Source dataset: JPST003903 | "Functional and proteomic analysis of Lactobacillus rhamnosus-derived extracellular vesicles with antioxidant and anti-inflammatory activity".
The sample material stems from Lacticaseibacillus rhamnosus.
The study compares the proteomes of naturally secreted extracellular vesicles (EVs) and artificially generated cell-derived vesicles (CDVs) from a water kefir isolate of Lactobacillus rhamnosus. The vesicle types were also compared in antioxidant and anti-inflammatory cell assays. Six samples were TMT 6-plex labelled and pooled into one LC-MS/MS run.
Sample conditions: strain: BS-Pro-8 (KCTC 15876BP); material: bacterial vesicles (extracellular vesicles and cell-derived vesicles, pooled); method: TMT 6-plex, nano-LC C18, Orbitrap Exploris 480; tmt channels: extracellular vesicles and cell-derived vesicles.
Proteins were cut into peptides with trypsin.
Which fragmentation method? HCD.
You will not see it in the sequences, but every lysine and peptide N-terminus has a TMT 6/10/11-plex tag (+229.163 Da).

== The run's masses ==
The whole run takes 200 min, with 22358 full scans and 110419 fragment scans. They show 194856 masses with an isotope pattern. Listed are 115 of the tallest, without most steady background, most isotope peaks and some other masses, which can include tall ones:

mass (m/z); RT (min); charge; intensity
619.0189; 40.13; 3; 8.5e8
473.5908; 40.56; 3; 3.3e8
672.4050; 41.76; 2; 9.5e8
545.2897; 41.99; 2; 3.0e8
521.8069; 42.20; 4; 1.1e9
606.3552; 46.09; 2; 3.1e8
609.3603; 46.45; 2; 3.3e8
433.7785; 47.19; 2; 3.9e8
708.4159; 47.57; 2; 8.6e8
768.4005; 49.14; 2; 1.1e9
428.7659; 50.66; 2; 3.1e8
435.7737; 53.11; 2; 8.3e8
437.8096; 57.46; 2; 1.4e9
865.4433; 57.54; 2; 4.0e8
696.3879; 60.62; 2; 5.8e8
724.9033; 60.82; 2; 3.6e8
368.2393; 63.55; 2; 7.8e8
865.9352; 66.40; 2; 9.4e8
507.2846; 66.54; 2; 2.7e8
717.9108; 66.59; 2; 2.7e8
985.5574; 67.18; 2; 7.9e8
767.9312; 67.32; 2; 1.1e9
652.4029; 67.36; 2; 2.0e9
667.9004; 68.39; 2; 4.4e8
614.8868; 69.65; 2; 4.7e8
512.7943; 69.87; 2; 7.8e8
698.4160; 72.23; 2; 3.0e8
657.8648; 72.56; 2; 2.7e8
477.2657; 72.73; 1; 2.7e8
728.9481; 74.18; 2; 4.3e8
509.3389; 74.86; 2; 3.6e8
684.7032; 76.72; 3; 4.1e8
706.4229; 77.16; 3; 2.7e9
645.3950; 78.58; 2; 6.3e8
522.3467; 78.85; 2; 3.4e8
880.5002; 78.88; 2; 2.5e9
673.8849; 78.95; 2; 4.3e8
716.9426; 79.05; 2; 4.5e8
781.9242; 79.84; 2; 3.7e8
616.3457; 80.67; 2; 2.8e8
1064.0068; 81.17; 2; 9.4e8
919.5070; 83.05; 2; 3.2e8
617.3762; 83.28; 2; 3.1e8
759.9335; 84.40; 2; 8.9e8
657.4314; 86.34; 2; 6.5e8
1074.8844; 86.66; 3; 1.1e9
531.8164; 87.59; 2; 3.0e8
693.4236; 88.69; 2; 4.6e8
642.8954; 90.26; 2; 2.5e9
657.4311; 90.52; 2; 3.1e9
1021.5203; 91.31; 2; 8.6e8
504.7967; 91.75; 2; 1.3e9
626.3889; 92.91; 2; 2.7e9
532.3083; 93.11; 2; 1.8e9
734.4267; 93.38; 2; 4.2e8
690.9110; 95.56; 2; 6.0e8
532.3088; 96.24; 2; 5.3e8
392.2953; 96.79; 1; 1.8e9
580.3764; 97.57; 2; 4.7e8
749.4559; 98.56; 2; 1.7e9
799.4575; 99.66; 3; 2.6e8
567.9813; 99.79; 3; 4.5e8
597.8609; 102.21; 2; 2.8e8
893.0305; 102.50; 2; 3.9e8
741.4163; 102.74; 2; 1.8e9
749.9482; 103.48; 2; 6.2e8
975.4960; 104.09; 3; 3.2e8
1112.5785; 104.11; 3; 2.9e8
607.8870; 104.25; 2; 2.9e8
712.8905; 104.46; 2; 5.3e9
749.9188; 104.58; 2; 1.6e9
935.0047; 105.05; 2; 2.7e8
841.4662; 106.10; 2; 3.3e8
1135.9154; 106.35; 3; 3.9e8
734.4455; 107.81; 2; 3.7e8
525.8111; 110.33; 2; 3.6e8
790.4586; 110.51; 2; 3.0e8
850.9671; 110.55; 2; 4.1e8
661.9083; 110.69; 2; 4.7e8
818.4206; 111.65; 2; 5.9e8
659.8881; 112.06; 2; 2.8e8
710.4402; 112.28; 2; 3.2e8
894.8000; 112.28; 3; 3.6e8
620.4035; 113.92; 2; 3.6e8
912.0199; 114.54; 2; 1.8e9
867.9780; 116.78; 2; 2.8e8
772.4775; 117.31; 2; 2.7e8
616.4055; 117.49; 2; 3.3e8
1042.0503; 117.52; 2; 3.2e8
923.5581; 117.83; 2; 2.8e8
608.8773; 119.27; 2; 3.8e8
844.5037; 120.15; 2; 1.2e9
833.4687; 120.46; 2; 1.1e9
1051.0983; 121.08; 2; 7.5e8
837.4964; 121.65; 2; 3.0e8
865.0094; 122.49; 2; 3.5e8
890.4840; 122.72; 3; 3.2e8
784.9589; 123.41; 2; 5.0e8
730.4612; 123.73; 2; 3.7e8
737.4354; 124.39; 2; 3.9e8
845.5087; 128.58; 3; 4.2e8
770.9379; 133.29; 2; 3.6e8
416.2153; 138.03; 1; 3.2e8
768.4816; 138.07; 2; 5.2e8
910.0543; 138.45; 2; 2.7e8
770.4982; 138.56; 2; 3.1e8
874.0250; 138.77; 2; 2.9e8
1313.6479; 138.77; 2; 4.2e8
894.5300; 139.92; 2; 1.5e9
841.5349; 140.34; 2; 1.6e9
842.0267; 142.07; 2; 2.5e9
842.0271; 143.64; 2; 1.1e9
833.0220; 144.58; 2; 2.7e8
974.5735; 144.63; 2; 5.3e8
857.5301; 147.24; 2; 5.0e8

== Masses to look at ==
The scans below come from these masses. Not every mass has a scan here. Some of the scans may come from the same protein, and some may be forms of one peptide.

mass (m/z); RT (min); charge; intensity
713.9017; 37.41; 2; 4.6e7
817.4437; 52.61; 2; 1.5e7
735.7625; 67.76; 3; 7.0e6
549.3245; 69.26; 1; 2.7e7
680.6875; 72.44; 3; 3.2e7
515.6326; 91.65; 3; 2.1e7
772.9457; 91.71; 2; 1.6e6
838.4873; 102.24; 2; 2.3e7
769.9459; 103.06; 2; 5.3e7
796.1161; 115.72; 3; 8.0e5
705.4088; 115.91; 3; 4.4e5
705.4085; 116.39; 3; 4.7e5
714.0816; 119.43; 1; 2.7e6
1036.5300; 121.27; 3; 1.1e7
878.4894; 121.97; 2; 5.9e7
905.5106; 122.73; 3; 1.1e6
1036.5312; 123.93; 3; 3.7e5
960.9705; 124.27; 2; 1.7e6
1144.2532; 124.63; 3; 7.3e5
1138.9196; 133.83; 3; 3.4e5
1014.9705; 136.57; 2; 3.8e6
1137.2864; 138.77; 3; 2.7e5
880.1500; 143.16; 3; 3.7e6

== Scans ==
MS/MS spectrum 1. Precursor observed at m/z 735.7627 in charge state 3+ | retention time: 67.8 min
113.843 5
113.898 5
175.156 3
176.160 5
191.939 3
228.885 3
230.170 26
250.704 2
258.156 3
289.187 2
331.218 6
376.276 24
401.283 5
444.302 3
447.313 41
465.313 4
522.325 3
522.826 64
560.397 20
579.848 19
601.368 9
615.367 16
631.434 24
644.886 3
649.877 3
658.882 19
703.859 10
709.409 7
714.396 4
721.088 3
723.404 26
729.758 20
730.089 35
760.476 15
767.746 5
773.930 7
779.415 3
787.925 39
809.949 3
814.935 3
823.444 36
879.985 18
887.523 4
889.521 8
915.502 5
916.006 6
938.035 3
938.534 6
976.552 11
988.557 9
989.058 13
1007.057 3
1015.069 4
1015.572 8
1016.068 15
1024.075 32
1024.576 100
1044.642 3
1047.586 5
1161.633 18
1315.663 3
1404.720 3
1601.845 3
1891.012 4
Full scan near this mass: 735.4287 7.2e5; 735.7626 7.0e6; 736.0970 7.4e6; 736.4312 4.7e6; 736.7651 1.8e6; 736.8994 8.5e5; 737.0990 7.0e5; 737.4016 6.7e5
Match: TLKQDNASEEAIAK - almost certain
Source protein: Aminopeptidase (E6L36_03070, A0A508Z1W6)
Annotation: 376.276 y1 +K, 447.313 y2 +A, 560.397 y3 +I, 631.434 y4 +A, 760.476 y5 +E, 889.521 y6 +E, 976.552 y7 +S, 1047.586 y8 +A, 1161.633 y9 +N, 1404.720 y11 +QD, 938.035 y13²⁺ +LK, 331.218 b1 +T, 444.302 b2 +L, 401.283 b3²⁺ +K, 465.313 b4²⁺ +Q, 1044.642 b5 +D, 522.826 b5²⁺, 579.848 b6²⁺ +N, 615.367 b7²⁺ +A, 658.882 b8²⁺ +S, 723.404 b9²⁺ +E, 787.925 b10²⁺ +E, 823.444 b11²⁺ +A, 879.985 b12²⁺ +I, 915.502 b13²⁺ +A, 649.877 b8-H2O²⁺, 714.396 b9-H2O²⁺, 779.415 b10-NH3²⁺, 814.935 b11-NH3²⁺, 729.758 precursor-H2O³⁺, 730.089 precursor-NH3³⁺, 230.170 tag ion, 916.006 b13²⁺ M+1, 938.534 y13²⁺ M+1

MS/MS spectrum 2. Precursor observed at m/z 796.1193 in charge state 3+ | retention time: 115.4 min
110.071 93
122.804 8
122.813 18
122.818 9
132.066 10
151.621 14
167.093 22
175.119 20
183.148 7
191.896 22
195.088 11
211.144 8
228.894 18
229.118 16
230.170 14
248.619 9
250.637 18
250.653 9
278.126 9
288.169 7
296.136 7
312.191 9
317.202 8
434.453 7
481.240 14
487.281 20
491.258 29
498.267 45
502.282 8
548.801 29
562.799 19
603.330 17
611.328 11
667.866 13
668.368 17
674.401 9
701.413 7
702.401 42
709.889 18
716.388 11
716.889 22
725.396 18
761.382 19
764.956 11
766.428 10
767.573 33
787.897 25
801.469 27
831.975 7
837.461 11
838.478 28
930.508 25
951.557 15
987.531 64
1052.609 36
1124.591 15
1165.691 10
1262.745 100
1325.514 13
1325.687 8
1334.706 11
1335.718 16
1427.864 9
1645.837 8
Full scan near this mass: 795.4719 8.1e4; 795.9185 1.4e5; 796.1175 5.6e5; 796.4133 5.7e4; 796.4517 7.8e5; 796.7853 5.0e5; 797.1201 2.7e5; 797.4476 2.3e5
Match: SANTVVEGHPLTILNLPPER - almost certain
Source protein: Aminopeptidase (E6L36_03070, A0A508Z1W6)
Annotation: 175.119 y1 +R, 498.267 y4 +PPE, 725.396 y6 +NL, 838.478 y7 +L, 951.557 y8 +I, 1052.609 y9 +T, 1165.691 y10 +L, 1262.745 y11 +P, 317.202 b1 +S, 502.282 b3 +AN, 603.330 b4 +T, 702.401 b5 +V, 801.469 b6 +V, 930.508 b7 +E, 987.531 b8 +G, 1124.591 b9 +H, 562.799 b9²⁺, 611.328 b10²⁺ +P, 667.866 b11²⁺ +L, 481.240 y4-NH3, 674.401 a5, 167.093 int(GH-CO), 183.148 int(PL-CO), 195.088 int(GH), 211.144 int(PL), 229.118 int(VE), 312.191 int(PLT), 110.071 H immonium, 230.170 tag ion, 668.368 b11²⁺ M+1

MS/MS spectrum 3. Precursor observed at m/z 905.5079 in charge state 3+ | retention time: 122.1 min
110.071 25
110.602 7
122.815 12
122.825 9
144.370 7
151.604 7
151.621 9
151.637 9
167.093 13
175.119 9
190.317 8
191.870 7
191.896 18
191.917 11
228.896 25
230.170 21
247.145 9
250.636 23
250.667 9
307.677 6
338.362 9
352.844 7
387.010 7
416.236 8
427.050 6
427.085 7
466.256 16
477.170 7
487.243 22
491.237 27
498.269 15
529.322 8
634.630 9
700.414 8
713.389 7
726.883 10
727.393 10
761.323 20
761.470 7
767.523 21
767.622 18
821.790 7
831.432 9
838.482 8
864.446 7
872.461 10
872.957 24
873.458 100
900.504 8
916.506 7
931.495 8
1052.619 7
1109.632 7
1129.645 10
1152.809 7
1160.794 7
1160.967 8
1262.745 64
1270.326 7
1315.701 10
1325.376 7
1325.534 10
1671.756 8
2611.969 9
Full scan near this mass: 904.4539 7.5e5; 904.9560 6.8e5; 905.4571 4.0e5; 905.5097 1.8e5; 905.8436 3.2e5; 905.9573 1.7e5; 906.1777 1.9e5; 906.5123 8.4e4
Relative to scan 2, the neutral mass is about 328.17 Da heavier. Recurring here: scan 2's y1, y4, y7, y9 and y11. Moved by the same mass, divided by the ion's charge: that scan's b4 to 931.495 (b7 here), b6 to 1129.645 (b9 here), b8 to 1315.701 (b11 here), b9²⁺ to 726.883 (b12²⁺ here).
Match: TINSANTVVEGHPLTILNLPPER - highly likely
Source protein: Aminopeptidase (E6L36_03070, A0A508Z1W6)
Annotation: 175.119 y1 +R, 498.269 y4 +PPE, 838.482 y7 +LNL, 1052.619 y9 +TI, 1262.745 y11 +PL, 700.414 y12²⁺ +H, 931.495 b7, 1129.645 b9 +VV, 1315.701 b11 +EG, 726.883 b12²⁺ +H, 873.458 b15-H2O²⁺, 110.071 H immonium, 230.170 tag ion

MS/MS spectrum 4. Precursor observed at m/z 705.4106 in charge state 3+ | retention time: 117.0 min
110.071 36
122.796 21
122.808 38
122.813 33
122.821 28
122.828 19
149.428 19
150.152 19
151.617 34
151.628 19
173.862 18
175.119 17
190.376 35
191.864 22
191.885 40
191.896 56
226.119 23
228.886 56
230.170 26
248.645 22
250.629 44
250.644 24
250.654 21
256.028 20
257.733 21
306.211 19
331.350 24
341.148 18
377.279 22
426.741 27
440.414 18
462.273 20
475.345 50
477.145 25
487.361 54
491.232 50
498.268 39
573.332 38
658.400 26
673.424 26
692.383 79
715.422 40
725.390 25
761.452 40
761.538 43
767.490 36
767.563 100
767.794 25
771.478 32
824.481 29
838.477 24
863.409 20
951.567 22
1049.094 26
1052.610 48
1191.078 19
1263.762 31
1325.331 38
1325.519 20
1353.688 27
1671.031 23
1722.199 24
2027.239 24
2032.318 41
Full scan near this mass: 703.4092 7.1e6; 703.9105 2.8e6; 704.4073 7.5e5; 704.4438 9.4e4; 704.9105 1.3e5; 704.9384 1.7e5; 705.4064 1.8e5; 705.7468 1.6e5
Relative to scan 2, this peptide measures about 272.13 Da lighter. Shared peaks include that scan's y1, y4, y6, y7, y8 and y9. Moved by the same mass, divided by the ion's charge: that scan's b8 to 715.422 (b5 here), b9²⁺ to 426.741 (b6²⁺ here).
Match: TVVEGHPLTILNLPPER - almost certain
Source protein: Aminopeptidase (E6L36_03070, A0A508Z1W6)
Annotation: 175.119 y1 +R, 498.268 y4 +PPE, 725.390 y6 +NL, 838.477 y7 +L, 951.567 y8 +I, 1052.610 y9 +T, 658.400 b4, 715.422 b5 +G, 426.741 b6²⁺ +H, 573.332 b9-H2O²⁺, 110.071 H immonium, 230.170 tag ion

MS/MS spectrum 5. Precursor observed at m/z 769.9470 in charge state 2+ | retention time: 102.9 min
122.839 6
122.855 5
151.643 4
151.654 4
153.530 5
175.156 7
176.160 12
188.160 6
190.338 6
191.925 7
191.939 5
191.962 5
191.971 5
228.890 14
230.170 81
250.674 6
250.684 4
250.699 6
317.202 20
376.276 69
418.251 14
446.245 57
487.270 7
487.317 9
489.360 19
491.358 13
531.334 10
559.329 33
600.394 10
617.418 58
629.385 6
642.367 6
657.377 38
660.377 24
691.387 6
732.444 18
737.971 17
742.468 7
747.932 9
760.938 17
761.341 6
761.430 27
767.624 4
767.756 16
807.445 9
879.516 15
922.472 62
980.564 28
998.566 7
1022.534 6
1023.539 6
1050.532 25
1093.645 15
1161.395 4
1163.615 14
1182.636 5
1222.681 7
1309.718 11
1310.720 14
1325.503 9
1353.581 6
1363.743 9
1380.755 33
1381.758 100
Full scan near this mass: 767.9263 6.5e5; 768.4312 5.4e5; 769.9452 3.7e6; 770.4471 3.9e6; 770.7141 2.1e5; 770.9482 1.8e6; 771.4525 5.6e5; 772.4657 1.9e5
Match: SEITFDQIK - almost certain
Source protein: Aminopeptidase (E6L36_03070, A0A508Z1W6)
Annotation: 376.276 y1 +K, 489.360 y2 +I, 617.418 y3 +Q, 732.444 y4 +D, 879.516 y5 +F, 980.564 y6 +T, 1093.645 y7 +I, 1222.681 y8 +E, 317.202 b1 +S, 446.245 b2 +E, 559.329 b3 +I, 660.377 b4 +T, 807.445 b5 +F, 922.472 b6 +D, 1050.532 b7 +Q, 1163.615 b8 +I, 600.394 y3-NH3, 642.367 b4-H2O, 418.251 a2, 531.334 a3, 1022.534 a7, 760.938 precursor-H2O²⁺, 761.430 precursor-NH3²⁺, 230.170 tag ion, 1023.539 a7 M+1

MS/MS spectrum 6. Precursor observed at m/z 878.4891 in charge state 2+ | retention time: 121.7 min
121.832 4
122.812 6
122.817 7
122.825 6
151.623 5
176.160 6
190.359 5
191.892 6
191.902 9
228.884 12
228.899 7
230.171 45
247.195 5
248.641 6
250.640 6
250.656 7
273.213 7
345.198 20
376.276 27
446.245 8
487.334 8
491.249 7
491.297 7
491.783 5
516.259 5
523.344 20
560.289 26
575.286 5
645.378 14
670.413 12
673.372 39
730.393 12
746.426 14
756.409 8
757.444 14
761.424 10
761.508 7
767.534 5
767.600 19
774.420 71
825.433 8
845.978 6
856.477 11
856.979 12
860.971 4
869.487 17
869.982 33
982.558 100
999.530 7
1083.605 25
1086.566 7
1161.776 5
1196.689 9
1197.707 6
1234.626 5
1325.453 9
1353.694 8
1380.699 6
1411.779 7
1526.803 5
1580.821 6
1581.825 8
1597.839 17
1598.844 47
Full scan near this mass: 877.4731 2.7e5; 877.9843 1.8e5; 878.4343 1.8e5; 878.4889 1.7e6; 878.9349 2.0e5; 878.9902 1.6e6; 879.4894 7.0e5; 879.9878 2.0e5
Match: DTNLTPQSFFK - almost certain
Source protein: Aminopeptidase (E6L36_03070, A0A508Z1W6)
Annotation: 376.276 y1 +K, 523.344 y2 +F, 670.413 y3 +F, 757.444 y4 +S, 982.558 y6 +PQ, 491.783 y6²⁺, 1083.605 y7 +T, 1196.689 y8 +L, 1411.779 y10 +TN, 345.198 b1 +D, 446.245 b2 +T, 560.289 b3 +N, 673.372 b4 +L, 774.420 b5 +T, 999.530 b7 +PQ, 1086.566 b8 +S, 1380.699 b10 +FF, 756.409 b5-H2O, 645.378 a4, 746.426 a5, 869.487 precursor-H2O²⁺, 869.982 precursor-NH3²⁺, 230.171 tag ion

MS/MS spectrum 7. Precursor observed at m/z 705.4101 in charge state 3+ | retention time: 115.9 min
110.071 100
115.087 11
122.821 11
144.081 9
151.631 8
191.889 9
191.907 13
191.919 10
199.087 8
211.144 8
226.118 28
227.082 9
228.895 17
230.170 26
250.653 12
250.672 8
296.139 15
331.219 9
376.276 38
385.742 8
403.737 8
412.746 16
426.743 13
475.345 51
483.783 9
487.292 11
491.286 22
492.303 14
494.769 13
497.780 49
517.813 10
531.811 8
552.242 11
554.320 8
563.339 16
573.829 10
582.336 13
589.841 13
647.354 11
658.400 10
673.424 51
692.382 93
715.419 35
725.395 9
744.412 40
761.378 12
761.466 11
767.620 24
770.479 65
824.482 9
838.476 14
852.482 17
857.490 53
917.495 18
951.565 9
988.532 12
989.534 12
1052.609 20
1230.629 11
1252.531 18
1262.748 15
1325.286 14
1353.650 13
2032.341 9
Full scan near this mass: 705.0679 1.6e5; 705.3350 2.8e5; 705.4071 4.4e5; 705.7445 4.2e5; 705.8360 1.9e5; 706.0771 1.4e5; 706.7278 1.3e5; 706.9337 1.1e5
The same precursor as scan 4. The peaks in common include that scan's b4, b5, b6²⁺, y6, y7, y8 and y9.
Match: TVVEGHPLTILNLPPER - almost certain
Source protein: Aminopeptidase (E6L36_03070, A0A508Z1W6)
Annotation: 725.395 y6, 838.476 y7 +L, 951.565 y8 +I, 1052.609 y9 +T, 1262.748 y11 +PL, 331.219 b1 +T, 658.400 b4 +VVE, 715.419 b5 +G, 852.482 b6 +H, 426.743 b6²⁺, 531.811 b8²⁺ +PL, 582.336 b9²⁺ +T, 824.482 a6, 110.071 H immonium, 230.170 tag ion

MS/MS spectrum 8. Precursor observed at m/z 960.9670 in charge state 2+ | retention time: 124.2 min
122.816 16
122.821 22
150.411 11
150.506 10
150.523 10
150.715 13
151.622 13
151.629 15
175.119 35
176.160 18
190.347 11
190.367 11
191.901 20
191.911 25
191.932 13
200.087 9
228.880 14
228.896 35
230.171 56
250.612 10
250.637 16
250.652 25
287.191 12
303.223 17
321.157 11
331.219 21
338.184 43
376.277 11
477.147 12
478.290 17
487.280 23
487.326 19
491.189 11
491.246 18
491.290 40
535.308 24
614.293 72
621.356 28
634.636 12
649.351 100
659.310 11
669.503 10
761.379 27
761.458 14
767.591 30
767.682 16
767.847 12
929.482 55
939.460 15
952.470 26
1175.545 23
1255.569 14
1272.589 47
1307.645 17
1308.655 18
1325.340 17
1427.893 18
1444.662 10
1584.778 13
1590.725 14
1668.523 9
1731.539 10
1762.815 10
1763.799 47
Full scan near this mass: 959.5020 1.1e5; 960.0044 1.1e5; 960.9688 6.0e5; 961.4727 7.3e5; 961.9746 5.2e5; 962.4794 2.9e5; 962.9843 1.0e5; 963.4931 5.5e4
Match: TFGNPPTTFDFEYR - almost certain
Source protein: Aminopeptidase (E6L36_03070, A0A508Z1W6)
Annotation: 175.119 y1 +R, 338.184 y2 +Y, 614.293 y4 +FE, 1175.545 y9, 1272.589 y10 +P, 1590.725 y13 +FGN, 331.219 b1 +T, 478.290 b2 +F, 535.308 b3 +G, 649.351 b4 +N, 1307.645 b10, 321.157 y2-NH3, 1255.569 y10-NH3, 303.223 a1, 621.356 a4, 952.470 precursor-NH3²⁺, 230.171 tag ion, 1308.655 b10 M+1

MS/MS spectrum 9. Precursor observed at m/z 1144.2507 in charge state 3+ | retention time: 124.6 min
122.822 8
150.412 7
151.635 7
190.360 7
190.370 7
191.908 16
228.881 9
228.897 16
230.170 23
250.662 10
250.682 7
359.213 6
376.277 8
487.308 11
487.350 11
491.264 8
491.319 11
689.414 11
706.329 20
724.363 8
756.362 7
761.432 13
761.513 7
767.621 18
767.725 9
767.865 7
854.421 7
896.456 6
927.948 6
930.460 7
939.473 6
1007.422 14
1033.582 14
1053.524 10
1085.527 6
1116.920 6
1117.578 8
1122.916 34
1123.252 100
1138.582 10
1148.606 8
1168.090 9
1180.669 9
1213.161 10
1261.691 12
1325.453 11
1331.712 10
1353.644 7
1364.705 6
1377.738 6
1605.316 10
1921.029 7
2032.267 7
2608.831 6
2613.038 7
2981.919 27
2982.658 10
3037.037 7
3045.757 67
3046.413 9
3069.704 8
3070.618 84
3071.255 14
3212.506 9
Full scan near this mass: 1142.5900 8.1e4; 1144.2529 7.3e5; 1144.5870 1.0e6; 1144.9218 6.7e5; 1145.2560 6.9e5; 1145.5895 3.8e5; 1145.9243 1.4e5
Match: ETMDGEDM[+15.9949]KPVFSIDLDTGSVANQK - highly likely
Source protein: Aminopeptidase (E6L36_03070, A0A508Z1W6)
Annotation: 376.277 y1 +K, 689.414 y4 +ANQ, 1033.582 y8, 1148.606 y9 +D, 1261.691 y10 +L, 359.213 b1 +E, 706.329 b4 +TMD, 1007.422 b7 +GED, 756.362 b9²⁺ +M[+15.9949]K, 854.421 b11²⁺ +PV, 927.948 b12²⁺ +F, 1085.527 b15²⁺ +SID, 487.308 y2-NH3, 1122.916 precursor-CH4SO³⁺, 1138.582 precursor-NH3³⁺, 230.170 tag ion, 1123.252 precursor-CH4SO³⁺ M+1

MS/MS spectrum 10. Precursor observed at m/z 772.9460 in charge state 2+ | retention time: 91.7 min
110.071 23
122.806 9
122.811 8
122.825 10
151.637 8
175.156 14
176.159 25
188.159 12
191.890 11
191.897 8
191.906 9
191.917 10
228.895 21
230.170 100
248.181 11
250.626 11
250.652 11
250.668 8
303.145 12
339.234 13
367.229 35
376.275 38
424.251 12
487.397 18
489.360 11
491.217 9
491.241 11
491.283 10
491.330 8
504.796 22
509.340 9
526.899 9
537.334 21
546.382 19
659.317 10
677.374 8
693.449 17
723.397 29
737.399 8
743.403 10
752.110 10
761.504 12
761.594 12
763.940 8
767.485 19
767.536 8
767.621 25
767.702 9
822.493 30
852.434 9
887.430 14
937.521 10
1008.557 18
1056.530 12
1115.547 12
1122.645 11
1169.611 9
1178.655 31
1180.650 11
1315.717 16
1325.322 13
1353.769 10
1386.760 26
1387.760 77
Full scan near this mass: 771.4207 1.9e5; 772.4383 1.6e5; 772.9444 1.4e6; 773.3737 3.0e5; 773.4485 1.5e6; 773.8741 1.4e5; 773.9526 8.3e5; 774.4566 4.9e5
Match: HGIADEFGIK - almost certain
Source protein: Aminopeptidase (E6L36_03070, A0A508Z1W6)
Annotation: 376.275 y1 +K, 489.360 y2 +I, 546.382 y3 +G, 693.449 y4 +F, 822.493 y5 +E, 937.521 y6 +D, 1008.557 y7 +A, 1178.655 y9 +GI, 367.229 b1 +H, 424.251 b2 +G, 537.334 b3 +I, 723.397 b5 +AD, 852.434 b6 +E, 1056.530 b8 +FG, 1169.611 b9 +I, 339.234 a1, 509.340 a3, 763.940 precursor-H2O²⁺, 110.071 H immonium, 230.170 tag ion

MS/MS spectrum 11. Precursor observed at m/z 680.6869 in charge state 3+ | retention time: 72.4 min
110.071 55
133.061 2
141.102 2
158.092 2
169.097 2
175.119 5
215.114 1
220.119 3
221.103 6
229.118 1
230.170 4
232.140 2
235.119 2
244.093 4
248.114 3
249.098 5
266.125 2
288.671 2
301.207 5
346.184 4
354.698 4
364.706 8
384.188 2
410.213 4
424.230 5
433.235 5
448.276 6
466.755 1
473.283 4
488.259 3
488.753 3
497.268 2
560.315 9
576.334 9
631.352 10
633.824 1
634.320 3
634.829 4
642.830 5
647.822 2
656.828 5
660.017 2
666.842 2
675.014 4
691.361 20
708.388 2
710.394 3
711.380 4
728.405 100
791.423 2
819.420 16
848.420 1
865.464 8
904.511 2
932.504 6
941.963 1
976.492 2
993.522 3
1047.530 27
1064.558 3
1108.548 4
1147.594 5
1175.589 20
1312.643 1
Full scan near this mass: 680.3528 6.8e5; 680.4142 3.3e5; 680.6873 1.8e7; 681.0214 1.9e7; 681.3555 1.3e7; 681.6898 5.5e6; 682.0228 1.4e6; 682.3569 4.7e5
Match: AFQDQLDQHPASGALGR - almost certain
Source protein: Aminopeptidase (E6L36_03070, A0A508Z1W6)
Annotation: 175.119 y1 +R, 232.140 y2 +G, 473.283 y5 +GAL, 560.315 y6 +S, 631.352 y7 +A, 728.405 y8 +P, 364.706 y8²⁺, 865.464 y9 +H, 433.235 y9²⁺, 993.522 y10 +Q, 497.268 y10²⁺, 1108.548 y11 +D, 301.207 b1 +A, 448.276 b2 +F, 576.334 b3 +Q, 691.361 b4 +D, 819.420 b5 +Q, 932.504 b6 +L, 1047.530 b7 +D, 1175.589 b8 +Q, 1312.643 b9 +H, 656.828 b9²⁺, 848.420 b14²⁺, 158.092 y1-NH3, 215.114 y2-NH3, 710.394 y8-H2O, 711.380 y8-NH3, 424.230 y9-H2O²⁺, 976.492 y10-NH3, 488.259 y10-H2O²⁺, 488.753 y10-NH3²⁺, 666.842 y13-NH3²⁺, 647.822 b9-H2O²⁺, 791.423 a5, 904.511 a6, 1147.594 a8, 675.014 precursor-NH3³⁺, 141.102 int(PA-CO), 169.097 int(PA), 229.118 int(LD), 235.119 int(HP), 244.093 int(QD), 266.125 int(QH), 384.188 int(PASGA), 110.071 H immonium, 230.170 tag ion

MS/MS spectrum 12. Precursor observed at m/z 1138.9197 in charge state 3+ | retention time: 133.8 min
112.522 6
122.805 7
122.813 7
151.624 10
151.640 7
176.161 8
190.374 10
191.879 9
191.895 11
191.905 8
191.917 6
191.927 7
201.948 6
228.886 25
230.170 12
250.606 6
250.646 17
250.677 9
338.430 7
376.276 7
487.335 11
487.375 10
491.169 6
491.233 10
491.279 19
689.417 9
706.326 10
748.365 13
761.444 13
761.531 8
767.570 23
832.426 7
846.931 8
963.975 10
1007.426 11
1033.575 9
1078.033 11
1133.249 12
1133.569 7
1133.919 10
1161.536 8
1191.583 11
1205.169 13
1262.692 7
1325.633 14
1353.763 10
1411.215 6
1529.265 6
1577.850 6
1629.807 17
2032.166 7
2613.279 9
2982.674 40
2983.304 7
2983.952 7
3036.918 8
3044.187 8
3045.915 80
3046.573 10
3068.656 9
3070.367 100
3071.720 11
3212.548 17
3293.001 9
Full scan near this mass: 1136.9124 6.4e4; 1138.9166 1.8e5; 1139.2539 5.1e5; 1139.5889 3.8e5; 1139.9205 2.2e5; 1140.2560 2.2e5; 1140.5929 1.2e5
Relative to scan 9, the neutral mass is about 15.99 Da lighter. Shared peaks include scan 9's b4, b7, y1, y4 and y8. Moved by the same mass, divided by the ion's charge: scan 9's b9²⁺ to 748.365.
Match: ETMDGEDMKPVFSIDLDTGSVANQK - highly likely
Source protein: Aminopeptidase (E6L36_03070, A0A508Z1W6)
Annotation: 376.276 y1 +K, 689.417 y4 +ANQ, 1033.575 y8, 706.326 b4, 1007.426 b7 +GED, 748.365 b9²⁺ +MK, 1191.583 b17²⁺, 1133.249 precursor-NH3³⁺, 230.170 tag ion

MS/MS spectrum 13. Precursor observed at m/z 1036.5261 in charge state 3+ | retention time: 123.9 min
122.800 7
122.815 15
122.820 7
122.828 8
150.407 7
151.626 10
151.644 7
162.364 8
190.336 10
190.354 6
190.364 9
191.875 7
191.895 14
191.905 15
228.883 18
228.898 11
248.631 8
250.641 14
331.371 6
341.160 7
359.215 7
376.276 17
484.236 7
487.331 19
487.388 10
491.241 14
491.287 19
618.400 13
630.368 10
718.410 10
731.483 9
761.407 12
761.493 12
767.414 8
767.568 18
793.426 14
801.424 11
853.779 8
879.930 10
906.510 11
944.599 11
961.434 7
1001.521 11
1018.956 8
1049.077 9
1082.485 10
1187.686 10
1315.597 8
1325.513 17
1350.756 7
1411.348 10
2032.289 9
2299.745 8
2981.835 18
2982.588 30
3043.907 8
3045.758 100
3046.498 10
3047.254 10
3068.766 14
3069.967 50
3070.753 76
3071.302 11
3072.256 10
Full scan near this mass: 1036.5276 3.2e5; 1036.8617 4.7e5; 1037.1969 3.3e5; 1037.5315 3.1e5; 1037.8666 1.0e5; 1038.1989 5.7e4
Match: EVATYLSGPDEDGGHYDQAAALIEK - highly likely
Source protein: Aminopeptidase (E6L36_03070, A0A508Z1W6)
Annotation: 376.276 y1 +K, 618.400 y3 +IE, 731.483 y4 +L, 944.599 y7 +AAA, 1187.686 y9 +DQ, 1350.756 y10 +Y, 801.424 y13²⁺ +GGH, 359.215 b1 +E, 630.368 b4 +VAT, 793.426 b5 +Y, 906.510 b6 +L, 1082.485 b18²⁺

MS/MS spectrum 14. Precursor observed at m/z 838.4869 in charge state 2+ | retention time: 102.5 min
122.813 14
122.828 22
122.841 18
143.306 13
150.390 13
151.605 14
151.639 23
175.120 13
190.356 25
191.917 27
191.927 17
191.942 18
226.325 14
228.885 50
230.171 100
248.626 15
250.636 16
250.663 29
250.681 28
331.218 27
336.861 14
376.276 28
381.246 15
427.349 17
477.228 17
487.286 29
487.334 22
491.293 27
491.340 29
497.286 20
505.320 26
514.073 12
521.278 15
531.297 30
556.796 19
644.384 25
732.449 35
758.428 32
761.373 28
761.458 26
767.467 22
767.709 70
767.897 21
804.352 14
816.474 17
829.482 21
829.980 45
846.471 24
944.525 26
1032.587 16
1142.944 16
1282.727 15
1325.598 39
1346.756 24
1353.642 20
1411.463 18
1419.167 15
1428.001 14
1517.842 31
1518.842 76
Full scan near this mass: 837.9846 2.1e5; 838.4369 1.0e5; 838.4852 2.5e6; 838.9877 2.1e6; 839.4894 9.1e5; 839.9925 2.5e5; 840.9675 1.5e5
Match: TAELNSVLNEK - almost certain
Source protein: Aminopeptidase (E6L36_03070, A0A508Z1W6)
Annotation: 376.276 y1 +K, 505.320 y2 +E, 732.449 y4 +LN, 1032.587 y7 +NSV, 331.218 b1 +T, 531.297 b3 +AE, 644.384 b4 +L, 758.428 b5 +N, 944.525 b7 +SV, 829.482 precursor-H2O²⁺, 829.980 precursor-NH3²⁺, 230.171 tag ion

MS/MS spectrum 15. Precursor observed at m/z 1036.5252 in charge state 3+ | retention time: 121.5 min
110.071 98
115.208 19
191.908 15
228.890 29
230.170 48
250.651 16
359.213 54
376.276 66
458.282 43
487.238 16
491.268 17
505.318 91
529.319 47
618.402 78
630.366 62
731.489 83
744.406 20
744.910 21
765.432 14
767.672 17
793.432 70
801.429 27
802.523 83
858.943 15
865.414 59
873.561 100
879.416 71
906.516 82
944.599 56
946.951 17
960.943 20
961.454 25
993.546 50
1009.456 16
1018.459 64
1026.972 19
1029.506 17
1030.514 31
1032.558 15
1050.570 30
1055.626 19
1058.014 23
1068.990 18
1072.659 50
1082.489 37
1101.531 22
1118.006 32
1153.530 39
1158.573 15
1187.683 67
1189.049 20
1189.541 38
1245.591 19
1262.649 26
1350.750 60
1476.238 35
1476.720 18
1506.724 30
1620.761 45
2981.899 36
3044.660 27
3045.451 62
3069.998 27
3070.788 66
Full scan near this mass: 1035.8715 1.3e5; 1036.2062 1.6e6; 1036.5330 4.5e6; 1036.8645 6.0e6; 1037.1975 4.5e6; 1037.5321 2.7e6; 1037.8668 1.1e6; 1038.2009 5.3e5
The same precursor as scan 13, but 2 min earlier. Recurring here: that scan's b18²⁺, y1, y3, y4, y7, y9, y10 and y13²⁺.
Match: EVATYLSGPDEDGGHYDQAAALIEK - almost certain
Source protein: Aminopeptidase (E6L36_03070, A0A508Z1W6)
Annotation: 376.276 y1 +K, 505.318 y2 +E, 618.402 y3 +I, 731.489 y4 +L, 802.523 y5 +A, 873.561 y6 +A, 944.599 y7 +A, 1072.659 y8 +Q, 1187.683 y9 +D, 1350.750 y10 +Y, 744.406 y11²⁺ +H, 801.429 y13²⁺ +GG, 858.943 y14²⁺ +D, 1029.506 y17²⁺ +PDE, 1058.014 y18²⁺ +G, 1101.531 y19²⁺ +S, 359.213 b1 +E, 458.282 b2 +V, 529.319 b3 +A, 630.366 b4 +T, 793.432 b5 +Y, 906.516 b6 +L, 993.546 b7 +S, 1050.570 b8 +G, 1262.649 b10 +PD, 1506.724 b12 +ED, 1620.761 b14 +GG, 879.416 b15²⁺ +H, 960.943 b16²⁺ +Y, 1018.459 b17²⁺ +D, 1082.489 b18²⁺ +Q, 1118.006 b19²⁺ +A, 1153.530 b20²⁺ +A, 1189.049 b21²⁺ +A, 1245.591 b22²⁺ +L, 1055.626 y8-NH3, 1032.558 b8-H2O, 1009.456 b17-H2O²⁺, 765.432 a5, 1030.514 precursor-H2O³⁺, 110.071 H immonium, 230.170 tag ion, 744.910 y11²⁺ M+1, 961.454 b16²⁺ M+1, 1189.541 b21²⁺ M+1

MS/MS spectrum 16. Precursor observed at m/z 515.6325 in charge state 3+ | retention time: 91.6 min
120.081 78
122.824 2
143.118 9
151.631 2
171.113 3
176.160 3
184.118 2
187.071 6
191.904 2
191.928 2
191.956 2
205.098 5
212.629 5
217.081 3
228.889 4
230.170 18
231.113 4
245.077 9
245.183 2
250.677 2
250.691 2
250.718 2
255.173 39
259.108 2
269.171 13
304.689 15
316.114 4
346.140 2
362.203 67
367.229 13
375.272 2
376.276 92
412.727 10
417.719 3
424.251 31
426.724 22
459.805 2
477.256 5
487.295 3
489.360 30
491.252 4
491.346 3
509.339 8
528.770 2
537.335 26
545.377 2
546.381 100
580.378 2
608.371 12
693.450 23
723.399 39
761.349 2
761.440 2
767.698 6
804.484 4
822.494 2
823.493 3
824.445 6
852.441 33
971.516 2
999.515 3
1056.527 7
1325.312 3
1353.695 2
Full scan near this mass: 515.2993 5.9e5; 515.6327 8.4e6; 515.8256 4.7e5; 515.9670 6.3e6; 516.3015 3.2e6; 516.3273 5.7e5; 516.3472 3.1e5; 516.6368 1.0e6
The same neutral mass as scan 10, at another charge and at about the same time. Shared peaks include scan 10's b5, b6, b8, y1, y2, y3, y4 and y5.
Match: HGIADEFGIK - almost certain
Source protein: Aminopeptidase (E6L36_03070, A0A508Z1W6)
Annotation: 376.276 y1 +K, 489.360 y2 +I, 245.183 y2²⁺, 546.381 y3 +G, 693.450 y4 +F, 822.494 y5 +E, 367.229 b1 +H, 184.118 b1²⁺, 424.251 b2 +G, 212.629 b2²⁺, 537.335 b3 +I, 269.171 b3²⁺, 608.371 b4 +A, 304.689 b4²⁺, 723.399 b5 +D, 362.203 b5²⁺, 852.441 b6 +E, 426.724 b6²⁺, 999.515 b7 +F, 1056.527 b8 +G, 528.770 b8²⁺, 804.484 y5-H2O, 417.719 b6-H2O²⁺, 491.252 b7-H2O²⁺, 509.339 a3, 580.378 a4, 824.445 a6, 971.516 a7, 143.118 int(GI-CO), 171.113 int(GI), 187.071 int(AD), 205.098 int(FG), 217.081 int(DE-CO), 245.077 int(DE), 316.114 int(ADE), 120.081 F immonium, 230.170 tag ion

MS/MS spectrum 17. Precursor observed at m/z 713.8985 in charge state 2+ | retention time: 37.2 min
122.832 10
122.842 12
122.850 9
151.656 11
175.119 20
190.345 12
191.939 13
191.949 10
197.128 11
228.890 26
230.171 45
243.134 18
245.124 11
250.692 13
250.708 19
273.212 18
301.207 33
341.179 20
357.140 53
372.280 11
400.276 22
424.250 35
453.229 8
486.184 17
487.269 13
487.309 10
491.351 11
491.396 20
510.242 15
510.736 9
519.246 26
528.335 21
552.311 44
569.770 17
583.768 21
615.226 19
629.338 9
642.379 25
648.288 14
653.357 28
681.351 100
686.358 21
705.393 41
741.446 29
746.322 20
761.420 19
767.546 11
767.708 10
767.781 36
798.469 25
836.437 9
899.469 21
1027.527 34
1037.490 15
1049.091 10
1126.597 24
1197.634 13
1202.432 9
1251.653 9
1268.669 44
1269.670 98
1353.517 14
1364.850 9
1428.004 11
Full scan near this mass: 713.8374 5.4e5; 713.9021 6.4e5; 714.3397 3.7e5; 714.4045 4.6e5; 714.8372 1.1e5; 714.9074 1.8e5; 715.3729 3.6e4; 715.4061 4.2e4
Match: AVQNVGPQAASR - highly likely
Source protein: Aminopeptidase (E6L36_03070, A0A508Z1W6)
Annotation: 175.119 y1 +R, 629.338 y6, 686.358 y7 +G, 899.469 y9 +NV, 1027.527 y10 +Q, 1126.597 y11 +V, 301.207 b1 +A, 400.276 b2 +V, 528.335 b3 +Q, 642.379 b4 +N, 741.446 b5 +V, 798.469 b6 +G, 245.124 y2-NH3, 273.212 a1, 372.280 a2, 705.393 precursor-NH3²⁺, 230.171 tag ion

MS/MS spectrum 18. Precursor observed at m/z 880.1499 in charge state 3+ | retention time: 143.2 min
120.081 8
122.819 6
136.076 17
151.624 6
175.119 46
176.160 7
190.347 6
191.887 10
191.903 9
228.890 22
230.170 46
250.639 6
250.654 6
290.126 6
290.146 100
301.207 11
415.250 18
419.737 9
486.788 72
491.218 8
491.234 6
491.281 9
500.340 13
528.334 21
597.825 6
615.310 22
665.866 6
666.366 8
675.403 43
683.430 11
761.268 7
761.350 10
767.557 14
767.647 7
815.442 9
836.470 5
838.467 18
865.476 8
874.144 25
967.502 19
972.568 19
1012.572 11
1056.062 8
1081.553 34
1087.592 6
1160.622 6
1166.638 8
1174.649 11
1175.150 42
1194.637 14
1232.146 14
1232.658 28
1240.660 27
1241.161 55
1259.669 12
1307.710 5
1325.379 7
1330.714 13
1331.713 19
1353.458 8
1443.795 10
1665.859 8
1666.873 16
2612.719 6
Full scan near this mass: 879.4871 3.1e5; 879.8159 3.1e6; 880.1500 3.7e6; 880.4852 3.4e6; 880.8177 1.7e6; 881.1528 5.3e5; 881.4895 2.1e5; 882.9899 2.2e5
Match: ANLFYENILATADKPLDDR as its M+1 isotope - almost certain
Source protein: Aminopeptidase (E6L36_03070, A0A508Z1W6)
Annotation: 175.119 y1 +R, 290.146 y2 +D, 615.310 y5 +PLD, 972.568 y6 +K, 486.788 y6²⁺, 1087.592 y7 +D, 1259.669 y9 +TA, 1330.714 y10 +A, 665.866 y10²⁺, 1443.795 y11 +L, 301.207 b1 +A, 415.250 b2 +N, 528.334 b3 +L, 675.403 b4 +F, 838.467 b5 +Y, 967.502 b6 +E, 1081.553 b7 +N, 1194.637 b8 +I, 1307.710 b9 +L, 1665.859 b13, 1174.649 b17²⁺, 500.340 a3, 1166.638 a8, 874.144 precursor-NH3³⁺, 683.430 int(DKPL), 120.081 F immonium, 136.076 Y immonium, 230.170 tag ion, 666.366 y10²⁺ M+1, 1175.150 b17²⁺ M+1, 1331.713 y10 M+1, 1666.873 b13 M+1

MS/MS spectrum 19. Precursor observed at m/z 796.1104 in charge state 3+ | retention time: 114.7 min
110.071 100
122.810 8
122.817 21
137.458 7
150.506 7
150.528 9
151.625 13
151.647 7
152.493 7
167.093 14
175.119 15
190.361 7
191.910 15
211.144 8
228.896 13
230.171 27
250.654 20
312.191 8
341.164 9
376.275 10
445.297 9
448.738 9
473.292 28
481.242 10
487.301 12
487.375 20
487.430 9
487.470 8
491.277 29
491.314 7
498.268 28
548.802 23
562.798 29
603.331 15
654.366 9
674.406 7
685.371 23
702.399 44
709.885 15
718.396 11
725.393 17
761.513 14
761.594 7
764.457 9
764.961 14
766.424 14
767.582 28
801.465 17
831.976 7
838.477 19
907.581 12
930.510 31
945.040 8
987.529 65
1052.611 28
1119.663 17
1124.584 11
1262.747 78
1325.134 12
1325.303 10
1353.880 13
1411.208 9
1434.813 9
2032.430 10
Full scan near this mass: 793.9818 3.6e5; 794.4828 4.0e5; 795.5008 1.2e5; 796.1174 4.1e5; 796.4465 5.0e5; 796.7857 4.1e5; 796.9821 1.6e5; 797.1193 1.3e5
The same precursor as scan 2. Recurring here: that scan's b9, b9²⁺, y1, y4, y6, y7, y9 and y11.
Match: SANTVVEGHPLTILNLPPER - highly likely
Source protein: Aminopeptidase (E6L36_03070, A0A508Z1W6)
Annotation: 175.119 y1 +R, 498.268 y4 +PPE, 725.393 y6 +NL, 838.477 y7 +L, 1052.611 y9 +TI, 1262.747 y11 +PL, 603.331 b4, 702.399 b5 +V, 801.465 b6 +V, 930.510 b7 +E, 987.529 b8 +G, 1124.584 b9 +H, 562.798 b9²⁺, 718.396 b12²⁺ +PLT, 945.040 b16²⁺, 481.242 y4-NH3, 685.371 b5-NH3, 709.885 b12-NH3²⁺, 766.424 b13-NH3²⁺, 674.406 a5, 211.144 int(PL), 312.191 int(PLT), 110.071 H immonium, 230.171 tag ion

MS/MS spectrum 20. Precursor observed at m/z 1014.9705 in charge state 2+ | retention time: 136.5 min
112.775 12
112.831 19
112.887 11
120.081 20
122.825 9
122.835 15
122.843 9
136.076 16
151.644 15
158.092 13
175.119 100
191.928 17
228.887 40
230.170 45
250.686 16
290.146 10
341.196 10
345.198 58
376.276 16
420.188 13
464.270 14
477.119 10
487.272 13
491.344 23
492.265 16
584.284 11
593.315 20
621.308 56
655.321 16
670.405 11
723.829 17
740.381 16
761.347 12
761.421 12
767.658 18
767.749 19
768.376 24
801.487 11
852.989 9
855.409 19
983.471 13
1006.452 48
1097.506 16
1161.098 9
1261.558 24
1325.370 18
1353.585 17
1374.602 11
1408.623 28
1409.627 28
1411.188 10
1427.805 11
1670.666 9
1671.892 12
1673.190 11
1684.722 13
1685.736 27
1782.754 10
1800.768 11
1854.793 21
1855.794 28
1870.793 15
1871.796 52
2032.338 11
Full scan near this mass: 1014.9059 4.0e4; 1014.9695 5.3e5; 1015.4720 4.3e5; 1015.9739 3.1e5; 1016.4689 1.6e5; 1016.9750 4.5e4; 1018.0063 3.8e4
Match: DFEFSQNYNAFFDR - almost certain
Source protein: Aminopeptidase (E6L36_03070, A0A508Z1W6)
Annotation: 175.119 y1 +R, 290.146 y2 +D, 584.284 y4 +FF, 655.321 y5 +A, 1261.558 y10, 1408.623 y11 +F, 1684.722 y13 +FE, 345.198 b1 +D, 492.265 b2 +F, 621.308 b3 +E, 768.376 b4 +F, 855.409 b5 +S, 983.471 b6 +Q, 1097.506 b7 +N, 1374.602 b9 +YN, 1854.793 b13, 158.092 y1-NH3, 420.188 y3-NH3, 464.270 a2, 593.315 a3, 740.381 a4, 1006.452 precursor-NH3²⁺, 120.081 F immonium, 136.076 Y immonium, 230.170 tag ion, 1409.627 y11 M+1, 1855.794 b13 M+1

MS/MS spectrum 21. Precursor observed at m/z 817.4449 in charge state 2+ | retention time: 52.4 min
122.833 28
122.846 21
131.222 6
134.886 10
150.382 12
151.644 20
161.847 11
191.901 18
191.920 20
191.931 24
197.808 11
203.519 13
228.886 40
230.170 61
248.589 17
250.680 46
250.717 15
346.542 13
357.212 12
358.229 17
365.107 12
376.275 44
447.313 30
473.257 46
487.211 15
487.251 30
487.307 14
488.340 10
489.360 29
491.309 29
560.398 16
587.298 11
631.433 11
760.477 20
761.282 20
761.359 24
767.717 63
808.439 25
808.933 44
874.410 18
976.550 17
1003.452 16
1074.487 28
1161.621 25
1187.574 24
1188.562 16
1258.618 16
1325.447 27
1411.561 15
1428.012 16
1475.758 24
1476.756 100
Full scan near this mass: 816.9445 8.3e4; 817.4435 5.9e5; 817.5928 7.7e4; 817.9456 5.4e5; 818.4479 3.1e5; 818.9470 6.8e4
Relative to scan 1, the neutral mass is about 571.39 Da lighter. Shared peaks include scan 1's y1, y2, y3, y4, y5, y7 and y9. Moved by the same mass: that scan's b5 to 473.257 (b2 here).
Match: QDNASEEAIAK - almost certain
Source protein: Aminopeptidase (E6L36_03070, A0A508Z1W6)
Annotation: 376.275 y1 +K, 447.313 y2 +A, 560.398 y3 +I, 631.433 y4 +A, 760.477 y5 +E, 976.550 y7 +SE, 1161.621 y9 +NA, 358.229 b1 +Q, 473.257 b2 +D, 587.298 b3 +N, 874.410 b6 +ASE, 1003.452 b7 +E, 1074.487 b8 +A, 1187.574 b9 +I, 1258.618 b10 +A, 808.439 precursor-H2O²⁺, 808.933 precursor-NH3²⁺, 230.170 tag ion

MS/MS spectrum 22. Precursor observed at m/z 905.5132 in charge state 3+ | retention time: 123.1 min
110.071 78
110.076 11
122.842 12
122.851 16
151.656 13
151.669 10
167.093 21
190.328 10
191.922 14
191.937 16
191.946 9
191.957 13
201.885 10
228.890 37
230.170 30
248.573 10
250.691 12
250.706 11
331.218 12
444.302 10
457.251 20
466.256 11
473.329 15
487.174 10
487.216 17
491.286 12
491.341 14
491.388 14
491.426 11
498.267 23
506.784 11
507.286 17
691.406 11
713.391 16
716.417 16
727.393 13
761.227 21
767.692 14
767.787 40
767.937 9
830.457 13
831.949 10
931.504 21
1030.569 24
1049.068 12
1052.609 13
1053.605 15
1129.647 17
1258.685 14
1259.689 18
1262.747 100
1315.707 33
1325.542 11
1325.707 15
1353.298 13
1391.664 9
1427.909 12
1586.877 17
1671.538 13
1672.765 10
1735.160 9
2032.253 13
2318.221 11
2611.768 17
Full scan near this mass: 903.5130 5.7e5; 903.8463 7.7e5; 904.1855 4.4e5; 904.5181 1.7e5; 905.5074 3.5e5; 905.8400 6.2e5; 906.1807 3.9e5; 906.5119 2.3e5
Same precursor as scan 3. Shared peaks include scan 3's b7, b9, b11, y4, y9 and y11.
Match: TINSANTVVEGHPLTILNLPPER - almost certain
Source protein: Aminopeptidase (E6L36_03070, A0A508Z1W6)
Annotation: 498.267 y4, 1052.609 y9, 1262.747 y11 +PL, 331.218 b1 +T, 444.302 b2 +I, 716.417 b5 +NSA, 830.457 b6 +N, 931.504 b7 +T, 1030.569 b8 +V, 1129.647 b9 +V, 1258.685 b10 +E, 1315.707 b11 +G, 831.949 b14²⁺ +HPL, 691.406 y12-H2O²⁺, 110.071 H immonium, 230.170 tag ion, 1053.605 y9 M+1, 1259.689 b10 M+1

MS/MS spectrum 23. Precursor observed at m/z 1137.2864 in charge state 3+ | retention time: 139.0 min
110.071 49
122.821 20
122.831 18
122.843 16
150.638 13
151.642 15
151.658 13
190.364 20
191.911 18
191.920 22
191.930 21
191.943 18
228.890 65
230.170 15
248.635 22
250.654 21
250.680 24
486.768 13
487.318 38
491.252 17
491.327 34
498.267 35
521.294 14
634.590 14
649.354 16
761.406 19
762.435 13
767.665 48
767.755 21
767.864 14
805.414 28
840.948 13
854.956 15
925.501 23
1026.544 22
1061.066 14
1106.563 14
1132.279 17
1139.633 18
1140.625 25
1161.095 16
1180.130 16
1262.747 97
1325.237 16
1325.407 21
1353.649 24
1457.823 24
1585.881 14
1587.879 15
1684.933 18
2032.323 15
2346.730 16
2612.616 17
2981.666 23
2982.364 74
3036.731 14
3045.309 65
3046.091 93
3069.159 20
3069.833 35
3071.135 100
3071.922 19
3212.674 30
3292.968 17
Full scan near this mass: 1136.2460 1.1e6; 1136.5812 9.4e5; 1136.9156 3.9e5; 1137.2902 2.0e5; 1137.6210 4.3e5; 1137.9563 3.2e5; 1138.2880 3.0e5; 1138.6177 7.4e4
Against scan 22, this peptide measures about 695.32 Da heavier. The peaks in common include that scan's y4 and y11. Moved by the same mass: that scan's b1 to 1026.544 (b6 here), b2 to 1139.633 (b7 here).
Match: YQQLYTINSANTVVEGHPLTILNLPPER - highly likely
Source protein: Aminopeptidase (E6L36_03070, A0A508Z1W6)
Annotation: 498.267 y4, 1262.747 y11, 1585.881 y14 +EGH, 1684.933 y15 +V, 521.294 b2 +YQ, 649.354 b3 +Q, 762.435 b4 +L, 925.501 b5 +Y, 1026.544 b6 +T, 1139.633 b7 +I, 110.071 H immonium, 230.170 tag ion

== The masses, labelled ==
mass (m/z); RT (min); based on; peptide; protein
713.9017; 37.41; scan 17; AVQNVGPQAASR; Aminopeptidase (A0A508Z1W6)
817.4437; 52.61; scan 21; QDNASEEAIAK; Aminopeptidase (A0A508Z1W6)
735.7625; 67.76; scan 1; TLKQDNASEEAIAK; Aminopeptidase (A0A508Z1W6)
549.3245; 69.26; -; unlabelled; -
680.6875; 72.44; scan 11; AFQDQLDQHPASGALGR; Aminopeptidase (A0A508Z1W6)
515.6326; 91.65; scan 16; HGIADEFGIK; Aminopeptidase (A0A508Z1W6)
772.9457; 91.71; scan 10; HGIADEFGIK; Aminopeptidase (A0A508Z1W6)
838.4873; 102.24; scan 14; TAELNSVLNEK; Aminopeptidase (A0A508Z1W6)
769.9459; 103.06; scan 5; SEITFDQIK; Aminopeptidase (A0A508Z1W6)
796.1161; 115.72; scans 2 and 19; SANTVVEGHPLTILNLPPER; Aminopeptidase (A0A508Z1W6)
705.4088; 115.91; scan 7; TVVEGHPLTILNLPPER; Aminopeptidase (A0A508Z1W6)
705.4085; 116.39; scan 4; TVVEGHPLTILNLPPER; Aminopeptidase (A0A508Z1W6)
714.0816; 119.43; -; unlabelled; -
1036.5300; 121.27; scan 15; EVATYLSGPDEDGGHYDQAAALIEK; Aminopeptidase (A0A508Z1W6)
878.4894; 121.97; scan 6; DTNLTPQSFFK; Aminopeptidase (A0A508Z1W6)
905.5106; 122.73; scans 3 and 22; TINSANTVVEGHPLTILNLPPER; Aminopeptidase (A0A508Z1W6)
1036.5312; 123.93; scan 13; EVATYLSGPDEDGGHYDQAAALIEK; Aminopeptidase (A0A508Z1W6)
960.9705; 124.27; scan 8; TFGNPPTTFDFEYR; Aminopeptidase (A0A508Z1W6)
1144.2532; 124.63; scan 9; ETMDGEDM[+15.9949]KPVFSIDLDTGSVANQK; Aminopeptidase (A0A508Z1W6)
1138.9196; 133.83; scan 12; ETMDGEDMKPVFSIDLDTGSVANQK; Aminopeptidase (A0A508Z1W6)
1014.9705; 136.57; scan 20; DFEFSQNYNAFFDR; Aminopeptidase (A0A508Z1W6)
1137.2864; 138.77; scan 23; YQQLYTINSANTVVEGHPLTILNLPPER; Aminopeptidase (A0A508Z1W6)
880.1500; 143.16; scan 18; ANLFYENILATADKPLDDR as its M+1 isotope; Aminopeptidase (A0A508Z1W6)

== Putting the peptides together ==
- Scans 1, 2, 3, 4, 5, 6, 7, 8, 9, 10, 11, 12, 13, 14, 15, 16, 17, 18, 19, 20, 21, 22 and 23: 17 peptides of Aminopeptidase (E6L36_03070, A0A508Z1W6). These scans cover residues 2-64, 80-103, 107-150, 168-178, 188-201, 217-230, 239-249 and 272-299 of its 439 residues.